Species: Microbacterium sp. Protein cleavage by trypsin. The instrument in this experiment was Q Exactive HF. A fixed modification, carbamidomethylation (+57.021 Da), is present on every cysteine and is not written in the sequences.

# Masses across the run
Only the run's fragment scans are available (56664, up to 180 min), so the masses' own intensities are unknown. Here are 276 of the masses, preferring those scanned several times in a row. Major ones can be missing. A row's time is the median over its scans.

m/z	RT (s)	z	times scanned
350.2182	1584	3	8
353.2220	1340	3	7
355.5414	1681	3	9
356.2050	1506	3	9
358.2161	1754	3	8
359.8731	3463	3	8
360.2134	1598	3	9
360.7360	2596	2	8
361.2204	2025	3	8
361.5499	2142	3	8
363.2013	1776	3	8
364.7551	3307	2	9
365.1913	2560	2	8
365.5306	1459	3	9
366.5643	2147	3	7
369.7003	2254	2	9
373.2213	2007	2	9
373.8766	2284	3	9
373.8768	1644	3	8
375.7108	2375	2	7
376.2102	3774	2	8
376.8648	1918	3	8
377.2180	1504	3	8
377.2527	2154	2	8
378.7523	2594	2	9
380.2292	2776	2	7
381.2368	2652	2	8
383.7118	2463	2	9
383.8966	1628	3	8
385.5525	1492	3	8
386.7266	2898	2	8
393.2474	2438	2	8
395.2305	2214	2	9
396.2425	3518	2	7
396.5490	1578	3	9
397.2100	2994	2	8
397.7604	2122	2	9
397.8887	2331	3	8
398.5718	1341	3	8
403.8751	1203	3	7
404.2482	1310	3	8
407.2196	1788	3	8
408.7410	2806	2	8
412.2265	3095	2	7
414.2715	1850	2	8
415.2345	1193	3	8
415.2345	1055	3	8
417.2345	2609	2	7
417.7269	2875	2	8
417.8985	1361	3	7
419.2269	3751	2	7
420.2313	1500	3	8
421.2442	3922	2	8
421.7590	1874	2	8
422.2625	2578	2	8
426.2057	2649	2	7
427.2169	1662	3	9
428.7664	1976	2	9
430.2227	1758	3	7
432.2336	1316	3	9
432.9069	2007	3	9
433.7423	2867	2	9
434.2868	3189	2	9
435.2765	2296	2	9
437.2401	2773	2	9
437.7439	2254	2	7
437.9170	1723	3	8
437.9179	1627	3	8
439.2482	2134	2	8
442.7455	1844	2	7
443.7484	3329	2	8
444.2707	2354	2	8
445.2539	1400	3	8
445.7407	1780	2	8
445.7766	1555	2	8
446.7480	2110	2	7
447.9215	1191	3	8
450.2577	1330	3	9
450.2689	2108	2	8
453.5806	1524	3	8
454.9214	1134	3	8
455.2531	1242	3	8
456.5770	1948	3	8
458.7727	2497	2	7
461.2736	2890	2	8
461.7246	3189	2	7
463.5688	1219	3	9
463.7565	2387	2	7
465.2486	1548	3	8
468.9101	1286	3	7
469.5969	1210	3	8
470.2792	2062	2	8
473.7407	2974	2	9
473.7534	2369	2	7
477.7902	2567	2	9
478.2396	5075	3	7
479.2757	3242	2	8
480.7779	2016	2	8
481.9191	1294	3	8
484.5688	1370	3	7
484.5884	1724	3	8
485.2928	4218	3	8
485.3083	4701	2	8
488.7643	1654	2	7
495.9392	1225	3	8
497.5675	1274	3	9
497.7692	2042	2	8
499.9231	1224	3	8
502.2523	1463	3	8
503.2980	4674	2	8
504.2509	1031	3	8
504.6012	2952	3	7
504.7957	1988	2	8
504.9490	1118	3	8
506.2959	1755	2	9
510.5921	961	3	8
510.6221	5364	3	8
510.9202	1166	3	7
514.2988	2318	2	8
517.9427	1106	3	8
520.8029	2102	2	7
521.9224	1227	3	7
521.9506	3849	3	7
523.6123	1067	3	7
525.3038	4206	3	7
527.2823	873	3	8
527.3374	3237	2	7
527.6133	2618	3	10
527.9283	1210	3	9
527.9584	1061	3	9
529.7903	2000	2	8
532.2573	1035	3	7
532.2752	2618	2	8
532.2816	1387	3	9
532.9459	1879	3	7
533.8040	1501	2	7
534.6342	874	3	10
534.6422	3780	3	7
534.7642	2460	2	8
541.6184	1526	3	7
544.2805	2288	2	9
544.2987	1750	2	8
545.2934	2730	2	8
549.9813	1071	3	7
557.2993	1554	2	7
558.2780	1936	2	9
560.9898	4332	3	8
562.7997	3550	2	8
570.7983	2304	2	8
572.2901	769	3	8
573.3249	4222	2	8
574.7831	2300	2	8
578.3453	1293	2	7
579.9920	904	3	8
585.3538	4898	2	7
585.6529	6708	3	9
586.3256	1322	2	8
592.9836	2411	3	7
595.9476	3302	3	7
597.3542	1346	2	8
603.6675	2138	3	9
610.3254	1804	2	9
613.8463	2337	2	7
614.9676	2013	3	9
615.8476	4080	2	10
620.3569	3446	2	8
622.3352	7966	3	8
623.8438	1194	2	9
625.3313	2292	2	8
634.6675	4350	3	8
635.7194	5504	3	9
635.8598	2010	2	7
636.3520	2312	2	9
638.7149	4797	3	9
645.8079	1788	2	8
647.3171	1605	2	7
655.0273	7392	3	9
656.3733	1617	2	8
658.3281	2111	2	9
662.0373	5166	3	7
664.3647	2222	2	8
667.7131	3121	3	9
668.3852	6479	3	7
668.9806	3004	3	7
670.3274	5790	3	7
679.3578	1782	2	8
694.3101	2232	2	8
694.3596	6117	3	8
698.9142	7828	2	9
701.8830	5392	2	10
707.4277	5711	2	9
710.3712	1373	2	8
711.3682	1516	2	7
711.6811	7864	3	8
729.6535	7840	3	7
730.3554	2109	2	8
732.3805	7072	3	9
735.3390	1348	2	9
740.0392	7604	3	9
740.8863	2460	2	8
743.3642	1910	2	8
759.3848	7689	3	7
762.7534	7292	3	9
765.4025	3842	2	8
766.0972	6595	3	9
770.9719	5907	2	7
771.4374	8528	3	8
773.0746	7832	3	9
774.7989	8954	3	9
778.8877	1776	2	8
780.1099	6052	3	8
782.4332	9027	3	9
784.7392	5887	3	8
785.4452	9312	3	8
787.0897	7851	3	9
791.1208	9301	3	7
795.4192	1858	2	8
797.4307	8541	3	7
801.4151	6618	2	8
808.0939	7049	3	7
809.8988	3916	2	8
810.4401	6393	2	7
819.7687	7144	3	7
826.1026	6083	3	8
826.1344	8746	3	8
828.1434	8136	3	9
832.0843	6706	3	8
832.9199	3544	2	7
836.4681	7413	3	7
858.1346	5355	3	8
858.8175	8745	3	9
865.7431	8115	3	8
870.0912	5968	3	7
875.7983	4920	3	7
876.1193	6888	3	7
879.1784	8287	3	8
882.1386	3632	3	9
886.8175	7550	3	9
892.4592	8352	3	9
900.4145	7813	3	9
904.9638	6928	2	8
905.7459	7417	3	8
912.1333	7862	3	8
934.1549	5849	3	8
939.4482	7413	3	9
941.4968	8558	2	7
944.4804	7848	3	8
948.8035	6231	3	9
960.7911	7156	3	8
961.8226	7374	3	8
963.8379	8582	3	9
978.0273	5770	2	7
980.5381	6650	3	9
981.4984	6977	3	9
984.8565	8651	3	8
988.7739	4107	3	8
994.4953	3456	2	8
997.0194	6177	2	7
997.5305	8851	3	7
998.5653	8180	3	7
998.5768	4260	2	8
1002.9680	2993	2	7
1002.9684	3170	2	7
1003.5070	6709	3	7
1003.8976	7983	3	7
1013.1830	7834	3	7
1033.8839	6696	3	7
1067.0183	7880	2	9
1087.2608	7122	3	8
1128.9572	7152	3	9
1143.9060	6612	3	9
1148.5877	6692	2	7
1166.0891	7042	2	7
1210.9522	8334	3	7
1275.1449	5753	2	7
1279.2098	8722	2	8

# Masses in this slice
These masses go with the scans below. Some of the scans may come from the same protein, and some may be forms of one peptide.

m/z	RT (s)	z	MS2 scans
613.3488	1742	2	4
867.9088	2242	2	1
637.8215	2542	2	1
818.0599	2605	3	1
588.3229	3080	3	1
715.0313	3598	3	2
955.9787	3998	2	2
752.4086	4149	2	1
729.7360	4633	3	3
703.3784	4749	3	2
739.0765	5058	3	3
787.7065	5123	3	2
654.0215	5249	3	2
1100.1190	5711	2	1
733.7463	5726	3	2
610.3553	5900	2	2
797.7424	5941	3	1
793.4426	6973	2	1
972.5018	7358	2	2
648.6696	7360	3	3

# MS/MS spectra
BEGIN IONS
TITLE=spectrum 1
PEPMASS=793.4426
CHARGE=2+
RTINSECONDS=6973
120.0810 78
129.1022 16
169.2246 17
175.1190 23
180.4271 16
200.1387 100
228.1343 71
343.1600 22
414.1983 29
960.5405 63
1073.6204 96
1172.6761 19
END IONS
Match: NLDAVLSETELLLR
Reliability: 0.90
Assigned peaks: y1 at 175.12, y8 at 960.54, y9 at 1073.62, b2 at 228.13, b3 at 343.16, b4 at 414.20, a2 at 200.14

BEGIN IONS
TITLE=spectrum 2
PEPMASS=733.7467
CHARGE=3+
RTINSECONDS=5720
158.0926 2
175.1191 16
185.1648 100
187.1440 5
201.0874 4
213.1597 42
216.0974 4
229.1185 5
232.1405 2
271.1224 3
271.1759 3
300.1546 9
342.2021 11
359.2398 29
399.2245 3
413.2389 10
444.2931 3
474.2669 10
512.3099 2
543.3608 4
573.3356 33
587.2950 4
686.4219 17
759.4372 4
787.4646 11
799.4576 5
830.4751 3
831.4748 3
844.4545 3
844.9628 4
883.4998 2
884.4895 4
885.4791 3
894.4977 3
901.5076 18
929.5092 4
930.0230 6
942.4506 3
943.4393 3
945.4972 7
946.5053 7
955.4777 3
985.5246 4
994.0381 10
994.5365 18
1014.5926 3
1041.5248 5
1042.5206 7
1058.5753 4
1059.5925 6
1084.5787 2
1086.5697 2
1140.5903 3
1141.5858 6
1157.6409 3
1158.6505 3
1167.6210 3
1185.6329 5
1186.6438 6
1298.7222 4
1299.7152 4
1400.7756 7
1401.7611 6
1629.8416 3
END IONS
Match: LVEAVMRPSTTLNTIVDALR
Reliability: 0.99
Assigned peaks: y1 at 175.12, y3 at 359.24, y4 at 474.27, y5 at 573.34, y6 at 686.42, y7 at 787.46, y8 at 901.51, y9 at 1014.59, y13 at 1400.78, y15(2+) at 844.45, y17(2+) at 929.51, y18(2+) at 994.04, b2 at 213.16, b3 at 342.20, b4 at 413.24, b5 at 512.31, b7 at 799.46, b10 at 1084.58, b11 at 1185.63, b12 at 1298.72, y1-NH3 at 158.09, y2-NH3 at 271.18, y8-H2O at 883.50, y8-NH3 at 884.49, y16-NH3(2+) at 885.48, y18-NH3(2+) at 985.52, b11-H2O at 1167.62, a2 at 185.16, a11 at 1157.64, int. EA at 201.09, int. NT at 216.10, int. VE at 229.12, int. VEA at 300.15, int. VEAV at 399.22, y15(2+) M+1 at 844.96, y18(2+) M+1 at 994.54, a11 M+1 at 1158.65, b11 M+1 at 1186.64, b12 M+1 at 1299.72
Likely interfering peptide: AGEVQRDWVVIDATDVVLGR (3+), giving y2 at 232.14, y4 at 444.29, y5 at 543.36, y7 at 759.44, y8 at 830.48, y9 at 945.50

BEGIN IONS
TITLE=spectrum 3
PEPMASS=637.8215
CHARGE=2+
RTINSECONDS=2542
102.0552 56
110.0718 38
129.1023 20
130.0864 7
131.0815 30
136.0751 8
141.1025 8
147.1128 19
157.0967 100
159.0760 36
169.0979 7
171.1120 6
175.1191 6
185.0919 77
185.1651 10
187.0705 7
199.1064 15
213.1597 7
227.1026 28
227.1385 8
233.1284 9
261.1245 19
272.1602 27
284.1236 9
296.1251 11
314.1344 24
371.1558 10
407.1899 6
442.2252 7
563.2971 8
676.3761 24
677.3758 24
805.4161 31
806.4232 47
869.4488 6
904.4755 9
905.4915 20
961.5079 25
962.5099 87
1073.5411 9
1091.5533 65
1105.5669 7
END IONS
Match: SPEGVELRPYAG
Reliability: 0.99
Assigned peaks: y4 at 407.19, y5 at 563.30, y6 at 676.38, y7 at 805.42, y9 at 961.51, b2 at 185.09, b3 at 314.13, b4 at 371.16, b3-H2O at 296.13, a2 at 157.10, int. PEG at 284.12, immonium E at 102.06, immonium Y at 136.08

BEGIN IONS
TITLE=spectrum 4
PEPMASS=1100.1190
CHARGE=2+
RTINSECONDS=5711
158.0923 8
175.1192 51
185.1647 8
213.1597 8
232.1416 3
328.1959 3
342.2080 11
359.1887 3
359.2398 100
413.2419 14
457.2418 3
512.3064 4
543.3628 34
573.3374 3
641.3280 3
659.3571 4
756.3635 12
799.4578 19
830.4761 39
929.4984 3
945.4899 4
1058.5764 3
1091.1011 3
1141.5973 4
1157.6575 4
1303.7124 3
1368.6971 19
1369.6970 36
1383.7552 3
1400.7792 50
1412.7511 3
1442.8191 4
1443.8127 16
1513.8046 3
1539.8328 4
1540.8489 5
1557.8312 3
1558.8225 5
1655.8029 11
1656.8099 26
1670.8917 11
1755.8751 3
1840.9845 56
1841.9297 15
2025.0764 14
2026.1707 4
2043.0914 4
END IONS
Same neutral mass as scan 2, in a different charge state and at about the same time. Shared peaks include scan 2's b4, b5, b7, y1, y3, y5, y13 and y17(2+).
Match: LVEAVMRPSTTLNTIVDALR
Reliability: 0.90
Assigned peaks: y1 at 175.12, y3 at 359.24, y5 at 573.34, y12 at 1303.71, y13 at 1400.78, y17(2+) at 929.50, b2 at 213.16, b3 at 342.21, b4 at 413.24, b5 at 512.31, b7 at 799.46, b13 at 1412.75, b14 at 1513.80, b17 at 1840.98, b19 at 2025.08, y1-NH3 at 158.09, y4-NH3 at 457.24, y13-NH3 at 1383.76, y14-NH3 at 1539.83, y15-NH3 at 1670.89, a2 at 185.16, prec-H2O(2+) at 1091.10, y14-NH3 M+1 at 1540.85
Likely interfering peptide: AAEVTREWVVIDATDVVLGR (2+), giving y2 at 232.14, y5 at 543.36, y8 at 830.48, b10 at 1141.60, y11 at 1157.66

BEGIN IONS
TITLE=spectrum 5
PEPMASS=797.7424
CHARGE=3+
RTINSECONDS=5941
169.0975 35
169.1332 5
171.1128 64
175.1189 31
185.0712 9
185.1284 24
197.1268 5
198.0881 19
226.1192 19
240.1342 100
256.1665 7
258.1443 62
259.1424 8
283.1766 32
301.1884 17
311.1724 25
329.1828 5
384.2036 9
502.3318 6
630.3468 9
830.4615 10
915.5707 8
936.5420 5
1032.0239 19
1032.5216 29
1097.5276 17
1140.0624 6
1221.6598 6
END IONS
Match: IGSAPAGWSVEDREFTWLLTR
Reliability: 0.90
Assigned peaks: y1 at 175.12, y4 at 502.33, y7 at 936.54, y9 at 1221.66, y17(2+) at 1032.02, b2 at 171.11, b3 at 258.14, b4 at 329.18, y2-NH3 at 259.14, b3-H2O at 240.13, b4-H2O at 311.17, a4 at 301.19, int. AP at 169.10, int. PAG at 226.12, y17(2+) M+1 at 1032.52

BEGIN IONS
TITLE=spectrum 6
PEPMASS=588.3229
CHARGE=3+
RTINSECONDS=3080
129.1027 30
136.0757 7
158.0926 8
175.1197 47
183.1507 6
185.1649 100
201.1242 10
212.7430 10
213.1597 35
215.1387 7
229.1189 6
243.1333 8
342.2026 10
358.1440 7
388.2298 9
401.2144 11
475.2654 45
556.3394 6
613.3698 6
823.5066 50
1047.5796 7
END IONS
Match: VLEVM(+15.99)AGSHPIVLPER
Reliability: 0.90
Assigned peaks: y1 at 175.12, y3 at 401.21, y5 at 613.37, y7 at 823.51, y9 at 1047.58, b2 at 213.16, b3 at 342.20, y1-NH3 at 158.09, a2 at 185.16, int. EV-CO at 201.12, int. LE-CO at 215.14, int. EV at 229.12, int. LE at 243.13

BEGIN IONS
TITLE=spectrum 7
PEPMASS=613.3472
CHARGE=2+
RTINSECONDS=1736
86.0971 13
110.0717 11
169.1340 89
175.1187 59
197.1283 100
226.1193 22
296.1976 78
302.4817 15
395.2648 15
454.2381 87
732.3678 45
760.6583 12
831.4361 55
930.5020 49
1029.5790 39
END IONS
Match: PVVVVATNEAAR
Reliability: 0.90
Assigned peaks: y1 at 175.12, y7 at 732.37, y8 at 831.44, y9 at 930.50, y10 at 1029.58, b2 at 197.13, b3 at 296.20, b4 at 395.26, a2 at 169.13

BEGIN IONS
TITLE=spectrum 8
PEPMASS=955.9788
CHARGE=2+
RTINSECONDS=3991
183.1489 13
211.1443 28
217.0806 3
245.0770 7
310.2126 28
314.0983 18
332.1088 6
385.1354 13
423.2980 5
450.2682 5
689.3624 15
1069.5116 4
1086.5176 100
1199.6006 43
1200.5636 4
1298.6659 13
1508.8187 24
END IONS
Match: DESAPLVLPANDGTENIR
Reliability: 0.90
Assigned peaks: y6 at 689.36, y10 at 1086.52, y11 at 1199.60, y12 at 1298.67, y14 at 1508.82, b2 at 245.08, b3 at 332.11, b3-H2O at 314.10, b4-H2O at 385.14, a2 at 217.08, int. PL-CO at 183.15, int. PL at 211.14, int. PLV at 310.21, int. PLVL at 423.30

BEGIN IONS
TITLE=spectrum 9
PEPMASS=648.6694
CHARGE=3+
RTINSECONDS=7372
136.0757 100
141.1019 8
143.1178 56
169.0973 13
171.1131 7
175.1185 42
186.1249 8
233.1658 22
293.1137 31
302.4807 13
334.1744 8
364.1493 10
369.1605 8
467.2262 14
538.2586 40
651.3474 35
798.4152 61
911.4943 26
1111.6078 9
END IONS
Match: GIYEAPAMSLLFIAYER
Reliability: 0.95
Assigned peaks: y1 at 175.12, y3 at 467.23, y4 at 538.26, y5 at 651.35, y6 at 798.42, y7 at 911.49, y9 at 1111.61, b2 at 171.11, b3 at 334.17, a2 at 143.12, int. AP-CO at 141.10, int. AP at 169.10, int. YE at 293.11, int. YEA at 364.15, immonium Y at 136.08

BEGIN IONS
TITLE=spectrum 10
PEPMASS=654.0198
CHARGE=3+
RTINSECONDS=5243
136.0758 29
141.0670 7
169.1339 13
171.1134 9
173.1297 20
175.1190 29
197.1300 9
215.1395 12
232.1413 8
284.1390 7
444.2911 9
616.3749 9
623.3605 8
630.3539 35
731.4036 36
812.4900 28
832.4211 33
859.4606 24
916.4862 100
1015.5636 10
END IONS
Match: LEQYAGLGLVGGATGELVGR
Reliability: 0.90
Assigned peaks: y1 at 175.12, y2 at 232.14, y4 at 444.29, y6 at 630.35, y7 at 731.40, y9 at 859.46, y10 at 916.49, y11 at 1015.56, b8 at 832.42, a2 at 215.14, int. GL at 171.11, immonium Y at 136.08

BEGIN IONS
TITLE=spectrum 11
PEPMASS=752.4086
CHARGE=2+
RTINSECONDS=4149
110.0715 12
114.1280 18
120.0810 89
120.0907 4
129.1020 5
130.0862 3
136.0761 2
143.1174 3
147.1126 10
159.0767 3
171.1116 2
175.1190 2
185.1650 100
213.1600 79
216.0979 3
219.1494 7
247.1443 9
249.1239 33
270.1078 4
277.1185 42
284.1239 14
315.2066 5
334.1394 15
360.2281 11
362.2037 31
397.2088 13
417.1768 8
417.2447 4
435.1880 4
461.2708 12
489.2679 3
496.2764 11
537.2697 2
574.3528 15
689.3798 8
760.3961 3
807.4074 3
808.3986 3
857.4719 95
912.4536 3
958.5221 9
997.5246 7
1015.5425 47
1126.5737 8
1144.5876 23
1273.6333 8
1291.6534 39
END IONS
Match: IVFEGTPADLVSQK
Reliability: 0.99
Assigned peaks: y1 at 147.11, y3 at 362.20, y4 at 461.27, y5 at 574.35, y6 at 689.38, y8 at 857.47, y9 at 958.52, y10 at 1015.54, y11 at 1144.59, y12 at 1291.65, b2 at 213.16, b3 at 360.23, b4 at 489.27, y1-H2O at 129.10, y1-NH3 at 130.09, y10-H2O at 997.52, y11-H2O at 1126.57, y12-H2O at 1273.63, b9-H2O at 912.45, a2 at 185.17, int. GT at 159.08, int. SQ at 216.10, int. VF-CO at 219.15, int. VF at 247.14, int. FE-CO at 249.12, int. FE at 277.12, int. PAD at 284.12, int. FEG at 334.14, int. PADL at 397.21, int. FEGT at 435.19, int. PADLV at 496.28, immonium F at 120.08

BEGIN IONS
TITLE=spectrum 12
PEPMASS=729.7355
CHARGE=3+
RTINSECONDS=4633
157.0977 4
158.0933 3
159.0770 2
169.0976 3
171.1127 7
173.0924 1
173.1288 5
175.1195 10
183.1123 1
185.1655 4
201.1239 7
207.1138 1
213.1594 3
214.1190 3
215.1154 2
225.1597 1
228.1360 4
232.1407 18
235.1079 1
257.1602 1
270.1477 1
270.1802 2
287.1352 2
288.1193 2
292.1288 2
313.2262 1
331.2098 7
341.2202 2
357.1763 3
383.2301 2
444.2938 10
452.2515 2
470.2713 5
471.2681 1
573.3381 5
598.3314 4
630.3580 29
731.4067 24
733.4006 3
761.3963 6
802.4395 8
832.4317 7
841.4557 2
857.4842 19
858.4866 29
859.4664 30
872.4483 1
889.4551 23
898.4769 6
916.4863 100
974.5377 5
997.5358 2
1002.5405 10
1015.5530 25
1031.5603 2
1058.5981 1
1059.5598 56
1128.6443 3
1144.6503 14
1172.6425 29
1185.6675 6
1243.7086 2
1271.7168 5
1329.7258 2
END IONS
Relative to scan 10, the neutral mass is about 227.15 Da heavier. The peaks in common include that scan's y1, y2, y4, y6, y7, y9, y10 and y11. Shifted by that mass: that scan's b8 to 1059.56 (b10 here).
Match: ARLEQYAGLGLVGGATGELVGR
Reliability: 0.99
Assigned peaks: y1 at 175.12, y2 at 232.14, y3 at 331.21, y4 at 444.29, y5 at 573.34, y6 at 630.36, y7 at 731.41, y8 at 802.44, y9 at 859.47, y10 at 916.49, y11 at 1015.55, y12 at 1128.64, y13 at 1185.67, b4 at 470.27, b5 at 598.33, b6 at 761.40, b7 at 832.43, b8 at 889.46, b9 at 1002.54, b10 at 1059.56, b11 at 1172.64, b12 at 1271.72, b18(2+) at 872.45, y1-NH3 at 158.09, y2-NH3 at 215.12, y9-H2O at 841.46, y10-H2O at 898.48, y11-H2O at 997.54, a6 at 733.40, a9 at 974.54, a10 at 1031.56, a11 at 1144.65, int. VG at 157.10, int. TG at 159.08, int. GL at 171.11, int. AT at 173.09, int. LV-CO at 185.17, int. YA-CO at 207.11, int. LV at 213.16, int. VGG at 214.12, int. GLG at 228.14, int. YA at 235.11, int. GLV at 270.18, int. GGAT at 287.14, int. TGE at 288.12, int. QY at 292.13, int. GLGL at 341.22

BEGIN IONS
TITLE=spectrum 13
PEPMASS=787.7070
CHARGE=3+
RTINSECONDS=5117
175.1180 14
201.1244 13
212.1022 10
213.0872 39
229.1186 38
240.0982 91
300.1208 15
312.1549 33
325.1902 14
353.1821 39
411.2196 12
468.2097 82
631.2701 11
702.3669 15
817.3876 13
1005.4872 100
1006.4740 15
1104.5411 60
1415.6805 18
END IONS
Match: (-17.03)-QQIDYVESPDVVSTDFVGSHR
Reliability: 0.99
Assigned peaks: y1 at 175.12, y6 at 702.37, y7 at 817.39, y9 at 1005.49, y10 at 1104.54, y13 at 1415.68, b2 at 240.10, b3 at 353.18, b4 at 468.21, b5 at 631.27, a2 at 212.10, a3 at 325.19, int. ID-CO at 201.12, int. PD at 213.09, int. ID at 229.12, int. SPD at 300.12, int. PDV at 312.15, int. PDVV at 411.22

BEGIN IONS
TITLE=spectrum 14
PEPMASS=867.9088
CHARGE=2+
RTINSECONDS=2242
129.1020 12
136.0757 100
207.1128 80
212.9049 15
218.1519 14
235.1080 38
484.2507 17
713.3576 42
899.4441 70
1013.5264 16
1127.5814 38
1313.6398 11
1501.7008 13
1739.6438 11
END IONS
Match: AYSTDANIWGATHEAK
Reliability: 0.90
Assigned peaks: y2 at 218.15, y4 at 484.25, y7 at 713.36, y8 at 899.44, b2 at 235.11, y1-H2O at 129.10, a2 at 207.11, immonium Y at 136.08

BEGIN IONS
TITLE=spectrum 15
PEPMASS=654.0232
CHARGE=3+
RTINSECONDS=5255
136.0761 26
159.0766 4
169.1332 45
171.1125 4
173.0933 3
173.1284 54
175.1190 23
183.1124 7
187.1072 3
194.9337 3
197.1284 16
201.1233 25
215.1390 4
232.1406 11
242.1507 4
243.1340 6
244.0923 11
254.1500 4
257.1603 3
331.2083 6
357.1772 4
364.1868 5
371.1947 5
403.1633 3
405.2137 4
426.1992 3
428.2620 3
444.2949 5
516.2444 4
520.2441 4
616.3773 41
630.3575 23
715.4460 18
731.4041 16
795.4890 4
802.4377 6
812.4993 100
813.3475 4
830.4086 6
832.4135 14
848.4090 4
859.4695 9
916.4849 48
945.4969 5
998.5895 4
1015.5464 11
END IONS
The same precursor as scan 10 and at about the same time. Recurring here: that scan's y1, y2, y4, y6, y7, y9, y10 and y11.
Match: LEQYAGLGLVGGATGELVGR
Reliability: 0.99
Assigned peaks: y1 at 175.12, y2 at 232.14, y3 at 331.21, y4 at 444.29, y6 at 630.36, y7 at 731.40, y8 at 802.44, y9 at 859.47, y10 at 916.48, y11 at 1015.55, b2 at 243.13, b3 at 371.19, b8 at 832.41, b9 at 945.50, b4-H2O at 516.24, a2 at 215.14, int. AGL at 242.15, int. YAGL at 405.21, immonium Y at 136.08
Likely interfering peptide: TVYLQDGALSVPVGATLVR (3+), giving b2 at 201.12, b3 at 364.19, y6 at 616.38, y7 at 715.45, y8 at 812.50, b8 at 848.41

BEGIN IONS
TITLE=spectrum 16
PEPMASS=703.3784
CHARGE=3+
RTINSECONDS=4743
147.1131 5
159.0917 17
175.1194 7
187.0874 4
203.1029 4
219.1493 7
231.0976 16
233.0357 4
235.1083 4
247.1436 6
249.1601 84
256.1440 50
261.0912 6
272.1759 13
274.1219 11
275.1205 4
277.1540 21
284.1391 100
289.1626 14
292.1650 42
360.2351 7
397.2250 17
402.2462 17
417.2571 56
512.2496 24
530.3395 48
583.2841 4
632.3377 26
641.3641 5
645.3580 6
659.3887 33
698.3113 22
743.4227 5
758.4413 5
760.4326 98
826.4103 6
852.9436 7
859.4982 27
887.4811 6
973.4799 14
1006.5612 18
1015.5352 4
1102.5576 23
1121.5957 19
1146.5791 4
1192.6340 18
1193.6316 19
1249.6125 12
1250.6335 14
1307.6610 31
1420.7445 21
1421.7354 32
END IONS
Match: IYKPWLDADFVTELGGRK
Reliability: 0.99
Assigned peaks: y1 at 147.11, y3 at 360.24, y4 at 417.26, y5 at 530.34, y6 at 659.39, y7 at 760.43, y8 at 859.50, y9 at 1006.56, y10 at 1121.60, y11 at 1192.63, y12 at 1307.66, y13 at 1420.74, b2 at 277.15, b9 at 1102.56, a2 at 249.16, int. TE-CO at 203.10, int. FV-CO at 219.15, int. TE at 231.10, int. FV at 247.14, int. PW-CO at 256.14, int. PW at 284.14, int. YK at 292.17, int. PWL at 397.23, int. PWLD at 512.25, int. PWLDA at 583.28, int. PWLDAD at 698.31, immonium W at 159.09, y11 M+1 at 1193.63

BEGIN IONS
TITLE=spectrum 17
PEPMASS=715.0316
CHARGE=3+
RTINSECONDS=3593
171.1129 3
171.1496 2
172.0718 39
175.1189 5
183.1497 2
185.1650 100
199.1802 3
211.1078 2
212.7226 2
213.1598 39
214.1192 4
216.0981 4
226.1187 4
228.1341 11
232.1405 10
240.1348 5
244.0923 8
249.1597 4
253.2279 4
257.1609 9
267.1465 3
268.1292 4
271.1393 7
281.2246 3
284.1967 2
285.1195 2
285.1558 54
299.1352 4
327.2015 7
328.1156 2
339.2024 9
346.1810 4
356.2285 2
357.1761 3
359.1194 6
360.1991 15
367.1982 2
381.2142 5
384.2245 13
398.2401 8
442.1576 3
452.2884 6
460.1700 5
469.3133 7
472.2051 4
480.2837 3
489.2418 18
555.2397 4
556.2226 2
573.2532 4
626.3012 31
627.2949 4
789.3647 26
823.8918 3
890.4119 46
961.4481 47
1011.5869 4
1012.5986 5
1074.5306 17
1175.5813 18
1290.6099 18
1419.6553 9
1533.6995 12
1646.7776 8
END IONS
Match: LVNGILNEDTLATYHEQGR
Reliability: 0.99
Assigned peaks: y1 at 175.12, y2 at 232.14, y3 at 360.20, y4 at 489.24, y5 at 626.30, y6 at 789.36, y7 at 890.41, y8 at 961.45, y9 at 1074.53, y10 at 1175.58, y11 at 1290.61, y12 at 1419.66, y13 at 1533.70, y14 at 1646.78, y14(2+) at 823.89, b2 at 213.16, b3 at 327.20, b4 at 384.22, b4-NH3 at 367.20, b5-NH3 at 480.28, a2 at 185.17, a4 at 356.23, int. GI at 171.11, int. NG at 172.07, int. VN at 214.12, int. NE-CO at 216.10, int. LN at 228.13, int. NE at 244.09, int. VNG at 271.14, int. GIL at 284.20, int. NGI at 285.16, int. LNE at 357.18, int. NED at 359.12, int. NGIL at 398.24, int. NEDT at 460.17, int. LNED at 472.21

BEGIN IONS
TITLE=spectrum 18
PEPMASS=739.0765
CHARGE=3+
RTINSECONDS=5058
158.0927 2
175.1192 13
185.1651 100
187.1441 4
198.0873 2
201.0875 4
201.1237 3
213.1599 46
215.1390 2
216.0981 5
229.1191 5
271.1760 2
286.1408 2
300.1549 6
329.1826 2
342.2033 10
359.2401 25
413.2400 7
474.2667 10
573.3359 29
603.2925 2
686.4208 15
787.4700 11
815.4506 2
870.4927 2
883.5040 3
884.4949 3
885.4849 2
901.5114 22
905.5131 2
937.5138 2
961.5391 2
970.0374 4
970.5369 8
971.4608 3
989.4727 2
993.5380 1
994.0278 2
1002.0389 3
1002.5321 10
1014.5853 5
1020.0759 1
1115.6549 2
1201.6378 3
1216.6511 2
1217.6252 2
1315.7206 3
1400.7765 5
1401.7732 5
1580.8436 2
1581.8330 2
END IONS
Relative to scan 4, the neutral mass is about 15.98 Da heavier. Recurring here: scan 4's b2, b3, b4, y1, y3, y5 and y13. Moved by the same mass: that scan's b7 to 815.45.
Match: LVEAVM(+15.99)RPSTTLNTIVDALR
Reliability: 0.99
Assigned peaks: y1 at 175.12, y3 at 359.24, y4 at 474.27, y5 at 573.34, y6 at 686.42, y7 at 787.47, y8 at 901.51, y13 at 1400.78, y17(2+) at 937.51, y18(2+) at 1002.04, b2 at 213.16, b3 at 342.20, b4 at 413.24, b7 at 815.45, y1-NH3 at 158.09, y2-NH3 at 271.18, y8-H2O at 883.50, y17-CH4SO(2+) at 905.51, y18-CH4SO(2+) at 970.04, a2 at 185.17, int. TL-CO at 187.14, int. NT-H2O at 198.09, int. EA at 201.09, int. VE-CO at 201.12, int. TL at 215.14, int. NT at 216.10, int. VE at 229.12, int. PST at 286.14, int. VEA at 300.15, int. TLN at 329.18, y18-CH4SO(2+) M+1 at 970.54, y13 M+1 at 1401.77

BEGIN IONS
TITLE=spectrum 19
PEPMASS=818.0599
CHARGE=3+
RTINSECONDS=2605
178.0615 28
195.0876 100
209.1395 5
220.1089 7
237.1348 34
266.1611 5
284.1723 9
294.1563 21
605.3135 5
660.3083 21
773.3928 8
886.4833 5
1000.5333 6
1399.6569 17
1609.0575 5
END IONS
Match: GHVETVHSFTNDQNLIDNFHK
Reliability: 0.90
Assigned peaks: y2 at 284.17, y5 at 660.31, y6 at 773.39, y7 at 886.48, y8 at 1000.53, b2 at 195.09, b3 at 294.16, b6-H2O at 605.31, a3 at 266.16, int. HV-CO at 209.14, int. HV at 237.13

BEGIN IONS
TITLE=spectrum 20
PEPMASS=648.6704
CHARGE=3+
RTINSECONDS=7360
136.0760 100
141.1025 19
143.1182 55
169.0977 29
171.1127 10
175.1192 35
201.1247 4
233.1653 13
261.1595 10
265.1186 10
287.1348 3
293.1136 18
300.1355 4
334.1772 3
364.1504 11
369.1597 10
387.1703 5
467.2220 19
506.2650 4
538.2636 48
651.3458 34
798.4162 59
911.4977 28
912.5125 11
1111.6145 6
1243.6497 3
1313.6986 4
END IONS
The same precursor as scan 9 and at about the same time. Recurring here: scan 9's b3, y1, y3, y4, y5, y6, y7 and y9.
Match: GIYEAPAMSLLFIAYER
Reliability: 0.98
Assigned peaks: y1 at 175.12, y3 at 467.22, y4 at 538.26, y5 at 651.35, y6 at 798.42, y7 at 911.50, y9 at 1111.61, y11 at 1313.70, b2 at 171.11, b3 at 334.18, y2-NH3 at 287.13, a2 at 143.12, int. AP-CO at 141.10, int. AP at 169.10, int. SL at 201.12, int. LF-CO at 233.17, int. LF at 261.16, int. YE-CO at 265.12, int. YE at 293.11, int. PAM at 300.14, int. YEA at 364.15, int. PAMS at 387.17, immonium Y at 136.08

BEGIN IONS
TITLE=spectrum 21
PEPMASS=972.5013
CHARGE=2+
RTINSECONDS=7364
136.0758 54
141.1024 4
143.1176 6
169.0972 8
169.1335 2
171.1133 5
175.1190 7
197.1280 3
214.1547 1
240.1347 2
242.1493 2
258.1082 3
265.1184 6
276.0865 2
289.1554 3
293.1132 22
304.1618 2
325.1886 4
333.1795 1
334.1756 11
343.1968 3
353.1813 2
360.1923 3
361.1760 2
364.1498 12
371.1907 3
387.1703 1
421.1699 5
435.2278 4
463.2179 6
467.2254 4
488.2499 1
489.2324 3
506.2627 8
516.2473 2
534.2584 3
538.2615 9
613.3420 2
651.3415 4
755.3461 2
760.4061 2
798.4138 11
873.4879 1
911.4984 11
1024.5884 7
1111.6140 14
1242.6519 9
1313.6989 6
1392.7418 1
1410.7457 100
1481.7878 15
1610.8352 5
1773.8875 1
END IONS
The same neutral mass as scan 20, in a different charge state and at about the same time. Shared peaks include scan 20's y1, y3, y4, y5, y6, y7, y9 and y11.
Match: GIYEAPAMSLLFIAYER
Reliability: 0.99
Assigned peaks: y1 at 175.12, y2 at 304.16, y3 at 467.23, y4 at 538.26, y5 at 651.34, y6 at 798.41, y7 at 911.50, y8 at 1024.59, y9 at 1111.61, y10 at 1242.65, y11 at 1313.70, y12 at 1410.75, y13 at 1481.79, y14 at 1610.84, y15 at 1773.89, b2 at 171.11, b3 at 334.18, b4 at 463.22, b5 at 534.26, y12-H2O at 1392.74, b5-H2O at 516.25, a2 at 143.12, a5 at 506.26, int. AP-CO at 141.10, int. AP at 169.10, int. APA at 240.13, int. YE-CO at 265.12, int. YE at 293.11, int. YEA at 364.15, int. PAMS at 387.17, int. PAMSLL at 613.34, immonium Y at 136.08

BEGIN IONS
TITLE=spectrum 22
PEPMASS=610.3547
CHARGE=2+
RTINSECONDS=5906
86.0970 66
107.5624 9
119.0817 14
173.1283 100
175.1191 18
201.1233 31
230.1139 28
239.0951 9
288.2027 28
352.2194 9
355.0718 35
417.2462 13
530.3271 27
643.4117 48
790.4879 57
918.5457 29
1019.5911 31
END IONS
Match: SLTQFLIELR
Reliability: 0.99
Assigned peaks: y1 at 175.12, y2 at 288.20, y3 at 417.25, y4 at 530.33, y5 at 643.41, y6 at 790.49, y7 at 918.55, y8 at 1019.59, b2 at 201.12, a2 at 173.13, int. TQ at 230.11, immonium L/I at 86.10

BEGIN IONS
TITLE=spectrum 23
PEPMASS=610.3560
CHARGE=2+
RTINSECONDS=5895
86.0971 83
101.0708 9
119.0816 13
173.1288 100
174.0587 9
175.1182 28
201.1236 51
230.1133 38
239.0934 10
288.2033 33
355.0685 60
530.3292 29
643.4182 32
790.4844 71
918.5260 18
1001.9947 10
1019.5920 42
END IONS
Same precursor as scan 22 and at about the same time. Recurring here: that scan's b2, y1, y2, y4, y5, y6 and y8.
Match: SLTQFLIELR
Reliability: 0.99
Assigned peaks: y1 at 175.12, y2 at 288.20, y4 at 530.33, y5 at 643.42, y6 at 790.48, y8 at 1019.59, b2 at 201.12, a2 at 173.13, int. TQ at 230.11, immonium L/I at 86.10, immonium Q at 101.07

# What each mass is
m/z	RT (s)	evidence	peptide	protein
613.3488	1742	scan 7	PVVVVATNEAAR	-
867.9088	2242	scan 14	AYSTDANIWGATHEAK	argG
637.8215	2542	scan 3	SPEGVELRPYAG	-
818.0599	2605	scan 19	GHVETVHSFTNDQNLIDNFHK	Glyceraldehyde-3-phosphate dehydrogenase (A0ACD4B3L6)
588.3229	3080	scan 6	VLEVM(+15.99)AGSHPIVLPER	Glyceraldehyde-3-phosphate dehydrogenase (A0ACD4B3L6)
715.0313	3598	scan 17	LVNGILNEDTLATYHEQGR	argG
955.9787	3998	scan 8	DESAPLVLPANDGTENIR	-
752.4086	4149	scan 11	IVFEGTPADLVSQK	-
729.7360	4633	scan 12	ARLEQYAGLGLVGGATGELVGR	argG
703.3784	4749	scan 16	IYKPWLDADFVTELGGRK	argG
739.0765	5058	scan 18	LVEAVM(+15.99)RPSTTLNTIVDALR	-
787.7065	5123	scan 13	(-17.03)-QQIDYVESPDVVSTDFVGSHR	Glyceraldehyde-3-phosphate dehydrogenase (A0ACD4B3L6)
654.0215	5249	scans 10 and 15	LEQYAGLGLVGGATGELVGR	argG
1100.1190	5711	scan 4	LVEAVMRPSTTLNTIVDALR	-
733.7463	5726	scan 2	LVEAVMRPSTTLNTIVDALR	-
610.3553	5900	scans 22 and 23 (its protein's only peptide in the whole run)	SLTQFLIELR	Permease (A0AAJ6ANP6) (rests on one peptide)
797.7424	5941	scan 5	IGSAPAGWSVEDREFTWLLTR	-
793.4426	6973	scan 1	NLDAVLSETELLLR	-
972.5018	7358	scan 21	GIYEAPAMSLLFIAYER	argG
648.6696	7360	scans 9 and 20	GIYEAPAMSLLFIAYER	argG

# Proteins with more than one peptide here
- Scans 6, 13 and 19: 3 peptides of Glyceraldehyde-3-phosphate dehydrogenase (NMQ05_12475, A0ACD4B3L6, Microbacterium maritypicum). These scans cover residues 306-326, 405-425 and 460-475 of its 482 residues.
- Scans 9, 10, 12, 14, 15, 16, 17, 20 and 21: 6 peptides of Argininosuccinate synthase (argG, A0ACD4B6H0, Microbacterium maritypicum). These scans cover residues 153-170, 190-205, 290-325 and 418-439 of its 481 residues.